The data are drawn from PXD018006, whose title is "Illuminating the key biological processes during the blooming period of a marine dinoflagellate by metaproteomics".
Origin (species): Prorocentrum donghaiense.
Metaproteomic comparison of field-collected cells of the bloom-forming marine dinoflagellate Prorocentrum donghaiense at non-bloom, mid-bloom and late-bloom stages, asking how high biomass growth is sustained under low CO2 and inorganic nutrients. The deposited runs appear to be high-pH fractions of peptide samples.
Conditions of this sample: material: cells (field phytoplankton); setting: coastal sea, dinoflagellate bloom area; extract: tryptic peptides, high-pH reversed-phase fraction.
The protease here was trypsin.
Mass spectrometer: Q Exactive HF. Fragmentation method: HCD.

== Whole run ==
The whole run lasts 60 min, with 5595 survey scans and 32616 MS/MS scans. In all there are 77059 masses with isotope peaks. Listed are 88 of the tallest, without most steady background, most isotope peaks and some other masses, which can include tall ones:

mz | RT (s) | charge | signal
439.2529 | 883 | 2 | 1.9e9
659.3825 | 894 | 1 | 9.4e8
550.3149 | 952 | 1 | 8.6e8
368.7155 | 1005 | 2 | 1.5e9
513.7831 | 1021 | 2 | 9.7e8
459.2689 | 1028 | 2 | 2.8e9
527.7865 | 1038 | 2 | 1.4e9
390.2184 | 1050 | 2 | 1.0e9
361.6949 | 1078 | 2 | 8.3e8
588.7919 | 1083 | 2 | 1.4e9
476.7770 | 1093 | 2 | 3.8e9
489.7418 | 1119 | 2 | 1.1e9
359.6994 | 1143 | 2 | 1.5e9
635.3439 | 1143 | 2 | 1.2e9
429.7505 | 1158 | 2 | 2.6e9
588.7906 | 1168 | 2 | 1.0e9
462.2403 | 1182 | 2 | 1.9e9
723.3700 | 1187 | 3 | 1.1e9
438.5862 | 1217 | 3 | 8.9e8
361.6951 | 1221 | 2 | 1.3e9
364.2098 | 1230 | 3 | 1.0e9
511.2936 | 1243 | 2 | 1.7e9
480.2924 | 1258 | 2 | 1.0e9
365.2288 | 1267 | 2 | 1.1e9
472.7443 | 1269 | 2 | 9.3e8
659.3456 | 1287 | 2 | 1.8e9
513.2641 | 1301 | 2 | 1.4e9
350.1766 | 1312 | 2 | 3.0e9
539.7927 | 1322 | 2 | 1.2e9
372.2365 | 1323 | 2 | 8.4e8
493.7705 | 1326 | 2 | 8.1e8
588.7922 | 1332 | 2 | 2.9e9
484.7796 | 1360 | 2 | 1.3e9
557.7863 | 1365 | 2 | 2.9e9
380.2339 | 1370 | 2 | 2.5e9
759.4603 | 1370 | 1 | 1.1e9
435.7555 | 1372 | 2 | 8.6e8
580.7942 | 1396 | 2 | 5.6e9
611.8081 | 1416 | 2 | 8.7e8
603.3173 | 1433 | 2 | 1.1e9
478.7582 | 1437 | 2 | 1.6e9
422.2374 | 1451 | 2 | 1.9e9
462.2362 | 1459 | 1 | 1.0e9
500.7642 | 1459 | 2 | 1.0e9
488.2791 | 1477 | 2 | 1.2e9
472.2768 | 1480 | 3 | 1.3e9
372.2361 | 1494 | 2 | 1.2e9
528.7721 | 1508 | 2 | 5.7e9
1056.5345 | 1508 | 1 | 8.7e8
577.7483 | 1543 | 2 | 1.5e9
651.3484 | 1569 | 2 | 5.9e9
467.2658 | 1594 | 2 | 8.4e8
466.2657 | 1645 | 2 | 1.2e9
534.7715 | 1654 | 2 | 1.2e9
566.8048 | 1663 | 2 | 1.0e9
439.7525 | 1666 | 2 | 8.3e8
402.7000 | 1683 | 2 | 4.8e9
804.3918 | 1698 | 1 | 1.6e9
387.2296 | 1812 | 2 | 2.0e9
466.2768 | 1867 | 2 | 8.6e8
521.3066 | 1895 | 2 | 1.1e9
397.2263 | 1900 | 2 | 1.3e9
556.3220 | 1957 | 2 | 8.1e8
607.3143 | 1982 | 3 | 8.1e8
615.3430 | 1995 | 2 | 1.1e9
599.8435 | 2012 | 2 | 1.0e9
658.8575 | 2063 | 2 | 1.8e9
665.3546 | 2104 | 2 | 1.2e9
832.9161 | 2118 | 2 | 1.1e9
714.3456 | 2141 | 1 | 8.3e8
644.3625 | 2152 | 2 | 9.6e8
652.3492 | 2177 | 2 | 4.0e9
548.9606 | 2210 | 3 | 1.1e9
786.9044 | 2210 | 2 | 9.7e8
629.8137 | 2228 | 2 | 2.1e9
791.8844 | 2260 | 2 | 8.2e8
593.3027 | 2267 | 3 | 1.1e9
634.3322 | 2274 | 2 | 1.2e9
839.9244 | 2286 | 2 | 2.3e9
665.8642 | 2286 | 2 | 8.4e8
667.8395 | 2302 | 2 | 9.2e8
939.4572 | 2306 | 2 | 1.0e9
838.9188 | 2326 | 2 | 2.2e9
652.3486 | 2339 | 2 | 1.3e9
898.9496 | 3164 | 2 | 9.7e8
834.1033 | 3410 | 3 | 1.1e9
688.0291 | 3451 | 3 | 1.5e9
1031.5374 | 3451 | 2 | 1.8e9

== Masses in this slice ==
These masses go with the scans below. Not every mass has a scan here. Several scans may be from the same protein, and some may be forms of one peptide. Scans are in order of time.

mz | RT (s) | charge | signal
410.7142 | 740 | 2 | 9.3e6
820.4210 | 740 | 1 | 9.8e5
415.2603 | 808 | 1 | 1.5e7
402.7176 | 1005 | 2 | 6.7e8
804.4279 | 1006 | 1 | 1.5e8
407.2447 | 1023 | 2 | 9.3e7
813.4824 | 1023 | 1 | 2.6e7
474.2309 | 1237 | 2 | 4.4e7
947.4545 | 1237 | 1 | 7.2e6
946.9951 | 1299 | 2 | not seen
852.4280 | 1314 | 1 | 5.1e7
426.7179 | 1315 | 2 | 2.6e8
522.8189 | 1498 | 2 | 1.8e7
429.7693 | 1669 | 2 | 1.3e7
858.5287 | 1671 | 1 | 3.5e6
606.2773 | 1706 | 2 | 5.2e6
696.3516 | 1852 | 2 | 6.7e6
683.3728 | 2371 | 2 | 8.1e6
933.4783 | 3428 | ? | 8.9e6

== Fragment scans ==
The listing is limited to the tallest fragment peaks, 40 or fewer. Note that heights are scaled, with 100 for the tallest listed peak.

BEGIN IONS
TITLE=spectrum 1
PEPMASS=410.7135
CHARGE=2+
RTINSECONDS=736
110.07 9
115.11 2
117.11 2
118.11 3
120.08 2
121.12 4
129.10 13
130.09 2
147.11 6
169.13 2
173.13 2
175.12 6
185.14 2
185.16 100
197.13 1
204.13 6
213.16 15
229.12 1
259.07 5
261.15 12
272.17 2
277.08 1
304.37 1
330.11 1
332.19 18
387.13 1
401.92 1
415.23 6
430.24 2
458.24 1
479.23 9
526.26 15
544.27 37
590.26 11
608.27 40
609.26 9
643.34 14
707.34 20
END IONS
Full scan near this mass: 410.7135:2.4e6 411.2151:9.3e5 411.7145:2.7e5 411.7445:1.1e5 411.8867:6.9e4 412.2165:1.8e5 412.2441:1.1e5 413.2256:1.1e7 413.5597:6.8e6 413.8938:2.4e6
Interpretation: LVEM[Oxidation]AGGK
Assignment confidence: 0.99
Protein: fructose-bisphosphatase (PCOR1329_LOCUS69650, A0ABN9WTR9, Prorocentrum cordatum)
Interpreted peaks: [(129.10, "y1-H2O"), (130.09, "y1-NH3"), (147.11, "y1"), (185.16, "a2"), (204.13, "y2"), (213.16, "b2"), (229.12, "internal VE"), (259.07, "internal EM[Oxidation]-H2O"), (261.15, "y3"), (277.08, "internal EM[Oxidation]"), (332.19, "y4"), (415.23, "y5-CH4SO"), (479.23, "y5"), (544.27, "y6-CH4SO"), (590.26, "y6-H2O"), (608.27, "y6"), (643.34, "y7-CH4SO"), (707.34, "y7")]

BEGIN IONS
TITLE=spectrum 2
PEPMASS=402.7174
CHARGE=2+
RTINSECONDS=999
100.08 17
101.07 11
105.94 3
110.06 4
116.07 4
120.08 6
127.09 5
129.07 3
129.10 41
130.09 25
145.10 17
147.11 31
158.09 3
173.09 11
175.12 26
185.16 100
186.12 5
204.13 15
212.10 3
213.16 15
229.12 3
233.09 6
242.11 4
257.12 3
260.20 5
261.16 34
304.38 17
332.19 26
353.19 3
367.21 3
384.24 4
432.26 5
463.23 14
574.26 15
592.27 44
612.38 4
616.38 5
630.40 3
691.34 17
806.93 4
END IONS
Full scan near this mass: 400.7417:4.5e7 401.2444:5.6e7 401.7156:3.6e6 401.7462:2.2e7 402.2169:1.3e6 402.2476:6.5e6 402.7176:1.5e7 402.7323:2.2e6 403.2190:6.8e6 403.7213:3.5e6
Relative to scan 1, this peptide measures about 15.99 Da lighter. The peaks in common include scan 1's b2, y1, y2, y3 and y4. Shifted by that mass: scan 1's y5 to 463.23, y6 to 592.27, y7 to 691.34.
Interpretation: LVEMAGGK
Assignment confidence: 0.99
Protein: fructose-bisphosphatase (PCOR1329_LOCUS69650, A0ABN9WTR9, Prorocentrum cordatum)
Interpreted peaks: [(101.07, "internal AG-CO"), (129.07, "internal AG"), (129.10, "y1-H2O"), (130.09, "y1-NH3"), (147.11, "y1"), (185.16, "a2"), (186.12, "y2-H2O"), (204.13, "y2"), (213.16, "b2"), (229.12, "internal VE"), (261.16, "y3"), (332.19, "y4"), (463.23, "y5"), (574.26, "y6-H2O"), (592.27, "y6"), (691.34, "y7")]

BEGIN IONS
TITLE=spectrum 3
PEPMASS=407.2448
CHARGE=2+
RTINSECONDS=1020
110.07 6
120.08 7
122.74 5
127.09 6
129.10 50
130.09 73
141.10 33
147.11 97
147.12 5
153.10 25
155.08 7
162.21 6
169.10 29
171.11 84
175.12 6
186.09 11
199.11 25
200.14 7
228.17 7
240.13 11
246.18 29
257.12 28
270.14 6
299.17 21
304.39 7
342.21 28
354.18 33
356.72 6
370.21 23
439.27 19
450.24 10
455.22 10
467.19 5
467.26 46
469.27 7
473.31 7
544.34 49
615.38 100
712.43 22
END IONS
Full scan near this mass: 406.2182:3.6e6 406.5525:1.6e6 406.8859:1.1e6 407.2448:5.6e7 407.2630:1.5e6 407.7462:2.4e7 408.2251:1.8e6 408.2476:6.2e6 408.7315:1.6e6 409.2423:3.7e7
Interpretation: TPAANIVK
Assignment confidence: 0.99
Protein: EF-hand domain-containing protein (PCOR1329_LOCUS35103, A0ABN9T379, Prorocentrum cordatum)
Interpreted peaks: [(129.10, "y1-H2O"), (130.09, "y1-NH3"), (141.10, "internal PA-CO"), (147.11, "y1"), (169.10, "internal PA"), (171.11, "a2"), (186.09, "internal AN"), (199.11, "b2"), (228.17, "y2-H2O"), (240.13, "internal PAA"), (246.18, "y2"), (257.12, "internal AAN"), (270.14, "b3"), (299.17, "internal ANI"), (354.18, "internal PAAN"), (356.72, "y7++"), (370.21, "internal AANI"), (455.22, "b5"), (467.26, "internal PAANI"), (473.31, "y4"), (544.34, "y5"), (615.38, "y6"), (712.43, "y7")]

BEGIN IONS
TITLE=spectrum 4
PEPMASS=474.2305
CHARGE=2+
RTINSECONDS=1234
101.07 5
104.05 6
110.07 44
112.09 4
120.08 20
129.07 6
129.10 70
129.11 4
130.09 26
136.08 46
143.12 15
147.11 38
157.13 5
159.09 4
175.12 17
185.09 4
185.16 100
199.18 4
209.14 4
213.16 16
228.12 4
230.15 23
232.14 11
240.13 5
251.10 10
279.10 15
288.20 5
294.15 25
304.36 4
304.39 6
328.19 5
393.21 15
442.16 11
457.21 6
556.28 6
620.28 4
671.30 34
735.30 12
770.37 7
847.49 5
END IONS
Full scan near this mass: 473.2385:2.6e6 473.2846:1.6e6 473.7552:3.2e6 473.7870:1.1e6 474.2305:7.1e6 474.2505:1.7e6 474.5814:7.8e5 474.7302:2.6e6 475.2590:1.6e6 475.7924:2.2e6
Interpretation: LVDYYM[Oxidation]K
Assignment confidence: 0.99
Protein: fructose-bisphosphatase (PCOR1329_LOCUS69650, A0ABN9WTR9, Prorocentrum cordatum)
Interpreted peaks: [(104.05, "immonium M"), (129.10, "y1-H2O"), (130.09, "y1-NH3"), (136.08, "immonium Y"), (147.11, "y1"), (185.16, "a2"), (213.16, "b2"), (230.15, "y2-CH4SO"), (251.10, "internal DY-CO"), (279.10, "internal DY"), (294.15, "y2"), (328.19, "b3"), (393.21, "y3-CH4SO"), (442.16, "internal DYY"), (457.21, "y3"), (556.28, "y4-CH4SO"), (620.28, "y4"), (671.30, "y5-CH4SO"), (735.30, "y5"), (770.37, "y6-CH4SO")]

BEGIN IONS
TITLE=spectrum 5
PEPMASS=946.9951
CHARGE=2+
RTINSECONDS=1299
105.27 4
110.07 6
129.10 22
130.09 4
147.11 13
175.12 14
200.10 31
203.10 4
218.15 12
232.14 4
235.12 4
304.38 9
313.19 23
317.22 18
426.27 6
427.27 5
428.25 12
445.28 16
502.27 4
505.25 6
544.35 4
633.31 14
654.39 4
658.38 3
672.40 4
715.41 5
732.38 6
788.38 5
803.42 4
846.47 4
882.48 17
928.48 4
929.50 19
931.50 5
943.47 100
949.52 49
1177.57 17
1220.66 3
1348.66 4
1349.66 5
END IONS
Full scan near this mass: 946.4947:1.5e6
Interpretation: AQLLMDRDPHGNVQVAK via the M+1 peak
Assignment confidence: 0.99
Protein: Phosphofructokinase domain-containing protein (PCOR1329_LOCUS27608, A0ABN9SB83, Prorocentrum cordatum)
Interpreted peaks: [(110.07, "immonium H"), (129.10, "y1-H2O"), (130.09, "y1-NH3"), (147.11, "y1"), (200.10, "b2"), (218.15, "y2"), (235.12, "internal PH"), (313.19, "b3"), (317.22, "y3"), (426.27, "b4"), (427.27, "y4-H2O"), (428.25, "y4-NH3"), (445.28, "y4"), (505.25, "internal PHGNV"), (544.35, "y5"), (633.31, "internal PHGNVQ"), (658.38, "y6"), (715.41, "y7"), (788.38, "b14++"), (943.47, "b8"), (949.52, "y9"), (1177.57, "b10"), (1220.66, "y11"), (1348.66, "b12"), (1349.66, "b12 iso1")]

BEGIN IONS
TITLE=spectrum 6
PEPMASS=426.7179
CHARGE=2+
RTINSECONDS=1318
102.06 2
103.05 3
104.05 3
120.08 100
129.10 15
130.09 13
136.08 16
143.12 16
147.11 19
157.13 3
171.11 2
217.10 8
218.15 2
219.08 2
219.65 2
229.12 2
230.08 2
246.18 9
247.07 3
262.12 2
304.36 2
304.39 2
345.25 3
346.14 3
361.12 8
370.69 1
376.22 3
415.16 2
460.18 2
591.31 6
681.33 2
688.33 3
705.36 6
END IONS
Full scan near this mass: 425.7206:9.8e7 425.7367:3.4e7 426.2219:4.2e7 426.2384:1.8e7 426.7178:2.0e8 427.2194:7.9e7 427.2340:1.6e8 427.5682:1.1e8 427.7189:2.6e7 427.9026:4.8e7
Interpretation: FNDMVVK
Assignment confidence: 0.99
Protein: fructose-bisphosphatase (PCOR1329_LOCUS69650, A0ABN9WTR9, Prorocentrum cordatum)
Interpreted peaks: [(104.05, "immonium M"), (120.08, "immonium F"), (129.10, "y1-H2O"), (130.09, "y1-NH3"), (147.11, "y1"), (219.08, "internal DM-CO"), (230.08, "internal ND"), (246.18, "y2"), (247.07, "internal DM"), (262.12, "b2"), (345.25, "y3"), (346.14, "internal DMV"), (361.12, "internal NDM"), (460.18, "internal NDMV"), (591.31, "y5"), (688.33, "y6-NH3"), (705.36, "y6")]

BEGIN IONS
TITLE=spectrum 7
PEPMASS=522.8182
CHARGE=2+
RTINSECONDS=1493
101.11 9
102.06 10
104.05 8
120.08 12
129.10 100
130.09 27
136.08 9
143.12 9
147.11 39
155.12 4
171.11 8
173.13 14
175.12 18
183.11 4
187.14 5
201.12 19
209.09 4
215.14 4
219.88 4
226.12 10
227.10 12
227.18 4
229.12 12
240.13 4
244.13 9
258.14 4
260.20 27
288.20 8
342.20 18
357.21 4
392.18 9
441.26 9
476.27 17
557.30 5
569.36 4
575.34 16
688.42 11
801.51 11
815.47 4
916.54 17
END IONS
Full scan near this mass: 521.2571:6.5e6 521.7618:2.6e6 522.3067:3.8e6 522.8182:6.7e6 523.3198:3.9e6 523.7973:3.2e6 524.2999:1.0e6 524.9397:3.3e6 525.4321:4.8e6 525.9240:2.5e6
Interpretation: KDLLVSELK
Assignment confidence: 0.99
Protein: Aminotransferase class I/classII large domain-containing protein (PCOR1329_LOCUS31729, A0ABN9SQS0, Prorocentrum cordatum)
Interpreted peaks: [(101.11, "a1"), (102.06, "immonium E"), (129.10, "y1-H2O"), (130.09, "y1-NH3"), (147.11, "y1"), (201.12, "internal DL-CO"), (226.12, "b2-H2O"), (227.10, "b2-NH3"), (227.18, "internal LL"), (229.12, "internal DL"), (244.13, "b2"), (260.20, "y2"), (342.20, "internal DLL"), (357.21, "b3"), (476.27, "y4"), (569.36, "b5"), (575.34, "y5"), (688.42, "y6"), (801.51, "y7"), (916.54, "y8")]

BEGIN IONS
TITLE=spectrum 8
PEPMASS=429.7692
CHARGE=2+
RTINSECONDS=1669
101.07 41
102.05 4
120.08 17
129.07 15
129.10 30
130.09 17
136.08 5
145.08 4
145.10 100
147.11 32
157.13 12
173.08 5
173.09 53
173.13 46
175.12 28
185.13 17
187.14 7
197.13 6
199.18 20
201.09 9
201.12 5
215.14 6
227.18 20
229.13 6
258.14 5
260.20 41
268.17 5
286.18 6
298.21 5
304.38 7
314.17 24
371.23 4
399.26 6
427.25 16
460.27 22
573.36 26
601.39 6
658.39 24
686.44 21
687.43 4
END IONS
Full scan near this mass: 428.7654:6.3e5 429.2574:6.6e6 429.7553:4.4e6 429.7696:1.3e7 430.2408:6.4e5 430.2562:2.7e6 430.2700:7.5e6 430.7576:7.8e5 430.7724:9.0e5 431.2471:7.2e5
Interpretation: TALIAEIK
Assignment confidence: 0.99
Protein: Uncharacterized protein (PCOR1329_LOCUS15367, A0ABN9QVN4, Prorocentrum cordatum)
Interpreted peaks: [(102.05, "immonium E"), (129.10, "y1-H2O"), (130.09, "y1-NH3"), (145.10, "a2"), (147.11, "y1"), (157.13, "internal AL-CO"), (173.09, "b2"), (185.13, "internal AL"), (199.18, "internal LI-CO"), (201.09, "internal AE"), (227.18, "internal LI"), (260.20, "y2"), (268.17, "b3-H2O"), (286.18, "b3"), (298.21, "internal ALI"), (314.17, "internal IAE"), (371.23, "y3-H2O"), (399.26, "b4"), (427.25, "internal LIAE"), (460.27, "y4"), (573.36, "y5"), (686.44, "y6")]

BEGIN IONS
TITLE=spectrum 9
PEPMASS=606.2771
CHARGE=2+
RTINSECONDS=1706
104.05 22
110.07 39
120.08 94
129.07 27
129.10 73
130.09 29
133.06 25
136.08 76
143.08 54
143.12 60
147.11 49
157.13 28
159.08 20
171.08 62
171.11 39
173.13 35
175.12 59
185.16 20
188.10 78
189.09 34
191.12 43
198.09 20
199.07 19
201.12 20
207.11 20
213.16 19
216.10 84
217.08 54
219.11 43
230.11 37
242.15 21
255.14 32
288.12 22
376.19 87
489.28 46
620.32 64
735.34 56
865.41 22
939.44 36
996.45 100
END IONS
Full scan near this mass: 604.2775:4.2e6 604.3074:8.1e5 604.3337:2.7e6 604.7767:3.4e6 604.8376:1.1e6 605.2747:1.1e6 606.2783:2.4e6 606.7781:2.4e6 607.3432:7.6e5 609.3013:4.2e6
Interpretation: NTGGFDMIGSGR
Assignment confidence: 0.99
Protein: Phosphofructokinase domain-containing protein (PCOR1329_LOCUS27608, A0ABN9SB83, Prorocentrum cordatum)
Interpreted peaks: [(104.05, "immonium M"), (120.08, "immonium F"), (143.12, "internal IG-CO"), (159.08, "internal TG"), (171.11, "internal IG"), (175.12, "y1"), (188.10, "a2"), (198.09, "b2-H2O"), (199.07, "b2-NH3"), (216.10, "b2"), (376.19, "y4"), (489.28, "y5"), (620.32, "y6"), (735.34, "y7"), (939.44, "y9"), (996.45, "y10")]

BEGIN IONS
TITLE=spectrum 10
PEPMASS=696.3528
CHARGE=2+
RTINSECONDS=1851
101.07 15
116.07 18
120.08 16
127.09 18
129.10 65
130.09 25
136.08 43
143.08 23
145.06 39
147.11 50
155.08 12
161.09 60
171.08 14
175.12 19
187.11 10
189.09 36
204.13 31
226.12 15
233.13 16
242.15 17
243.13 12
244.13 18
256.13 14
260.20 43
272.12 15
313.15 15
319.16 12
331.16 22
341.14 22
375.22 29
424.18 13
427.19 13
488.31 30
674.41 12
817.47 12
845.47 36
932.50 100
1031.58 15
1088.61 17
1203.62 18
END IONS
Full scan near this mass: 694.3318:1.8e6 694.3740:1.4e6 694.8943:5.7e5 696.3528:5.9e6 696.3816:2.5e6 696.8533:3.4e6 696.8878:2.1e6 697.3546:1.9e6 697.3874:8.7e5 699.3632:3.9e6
Interpretation: TSDGVSGNSVLDLK
Assignment confidence: 0.99
Protein: fructose-bisphosphatase (PCOR1329_LOCUS69650, A0ABN9WTR9, Prorocentrum cordatum)
Interpreted peaks: [(129.10, "y1-H2O"), (130.09, "y1-NH3"), (145.06, "internal SG"), (147.11, "y1"), (161.09, "a2"), (171.08, "b2-H2O"), (187.11, "internal VS"), (189.09, "b2"), (226.12, "internal GVS-H2O"), (244.13, "internal GVS"), (260.20, "y2"), (272.12, "internal DGV"), (375.22, "y3"), (488.31, "y4"), (674.41, "y6"), (845.47, "y8"), (932.50, "y9"), (1031.58, "y10"), (1203.62, "y12")]

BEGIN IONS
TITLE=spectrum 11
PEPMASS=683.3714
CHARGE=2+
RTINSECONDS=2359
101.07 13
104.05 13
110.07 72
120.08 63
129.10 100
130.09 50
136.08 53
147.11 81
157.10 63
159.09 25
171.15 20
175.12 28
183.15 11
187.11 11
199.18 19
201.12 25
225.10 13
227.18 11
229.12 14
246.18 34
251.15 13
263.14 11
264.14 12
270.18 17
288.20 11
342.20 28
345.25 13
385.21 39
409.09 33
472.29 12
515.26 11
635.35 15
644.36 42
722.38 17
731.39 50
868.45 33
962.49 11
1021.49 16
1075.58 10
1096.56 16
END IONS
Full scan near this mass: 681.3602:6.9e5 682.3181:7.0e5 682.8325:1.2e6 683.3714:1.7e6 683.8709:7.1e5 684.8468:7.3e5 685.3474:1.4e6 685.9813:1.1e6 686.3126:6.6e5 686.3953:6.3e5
Interpretation: [Carbamyl]-LIDLHSPSDVVK
Assignment confidence: 0.90
Protein: Small ribosomal subunit protein uS10 domain-containing protein (PCOR1329_LOCUS51126, A0ABN9US01, Prorocentrum cordatum)
Interpreted peaks: [(110.07, "immonium H"), (129.10, "a1"), (130.09, "y1-NH3"), (147.11, "y1"), (157.10, "b1"), (201.12, "internal ID-CO"), (225.10, "internal HS"), (229.12, "internal ID"), (246.18, "y2"), (251.15, "internal LH"), (270.18, "b2"), (342.20, "internal IDL"), (345.25, "y3"), (385.21, "b3"), (635.35, "b5"), (644.36, "y6"), (722.38, "b6"), (731.39, "y7"), (868.45, "y8"), (1021.49, "b9"), (1096.56, "y10")]

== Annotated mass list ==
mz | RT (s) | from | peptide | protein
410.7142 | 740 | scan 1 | LVEM[Oxidation]AGGK | fructose-bisphosphatase (A0ABN9WTR9)
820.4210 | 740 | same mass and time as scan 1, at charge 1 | LVEM[Oxidation]AGGK | fructose-bisphosphatase (A0ABN9WTR9)
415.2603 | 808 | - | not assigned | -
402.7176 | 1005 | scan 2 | LVEMAGGK | fructose-bisphosphatase (A0ABN9WTR9)
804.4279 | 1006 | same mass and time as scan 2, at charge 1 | LVEMAGGK | fructose-bisphosphatase (A0ABN9WTR9)
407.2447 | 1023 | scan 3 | TPAANIVK | EF-hand domain-containing protein (A0ABN9T379)
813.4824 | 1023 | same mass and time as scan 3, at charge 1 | TPAANIVK | EF-hand domain-containing protein (A0ABN9T379)
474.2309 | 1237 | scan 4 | LVDYYM[Oxidation]K | fructose-bisphosphatase (A0ABN9WTR9)
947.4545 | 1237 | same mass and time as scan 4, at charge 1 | LVDYYM[Oxidation]K | fructose-bisphosphatase (A0ABN9WTR9)
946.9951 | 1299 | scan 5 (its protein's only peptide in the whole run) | AQLLMDRDPHGNVQVAK via the M+1 peak | Phosphofructokinase domain-containing protein (A0ABN9SB83) (rests on one peptide)
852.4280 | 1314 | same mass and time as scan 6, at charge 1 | FNDMVVK | fructose-bisphosphatase (A0ABN9WTR9)
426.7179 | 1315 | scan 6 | FNDMVVK | fructose-bisphosphatase (A0ABN9WTR9)
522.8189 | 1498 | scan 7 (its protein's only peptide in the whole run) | KDLLVSELK | Aminotransferase class I/classII large domain-containing protein (A0ABN9SQS0) (rests on one peptide)
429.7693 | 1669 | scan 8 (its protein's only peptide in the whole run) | TALIAEIK | Uncharacterized protein (A0ABN9QVN4) (rests on one peptide)
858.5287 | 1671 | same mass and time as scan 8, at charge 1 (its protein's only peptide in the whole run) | TALIAEIK | Uncharacterized protein (A0ABN9QVN4) (rests on one peptide)
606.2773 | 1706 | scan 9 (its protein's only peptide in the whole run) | NTGGFDMIGSGR | Phosphofructokinase domain-containing protein (A0ABN9SB83) (rests on one peptide)
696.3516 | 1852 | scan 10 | TSDGVSGNSVLDLK | fructose-bisphosphatase (A0ABN9WTR9)
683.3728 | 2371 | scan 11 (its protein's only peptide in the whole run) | [Carbamyl]-LIDLHSPSDVVK | Small ribosomal subunit protein uS10 domain-containing protein (A0ABN9US01) (rests on one peptide)
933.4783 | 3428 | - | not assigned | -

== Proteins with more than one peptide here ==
- Scans 1, 2, 4, 6 and 10: 4 peptides of fructose-bisphosphatase (PCOR1329_LOCUS69650, A0ABN9WTR9, Prorocentrum cordatum). These scans cover residues 467-473, 523-544 and 565-571 of its 576 residues.
- Scans 5 and 9: 2 peptides of Phosphofructokinase domain-containing protein (PCOR1329_LOCUS27608, A0ABN9SB83, Prorocentrum cordatum). These scans cover residues 87-98 and 314-330 of its 550 residues.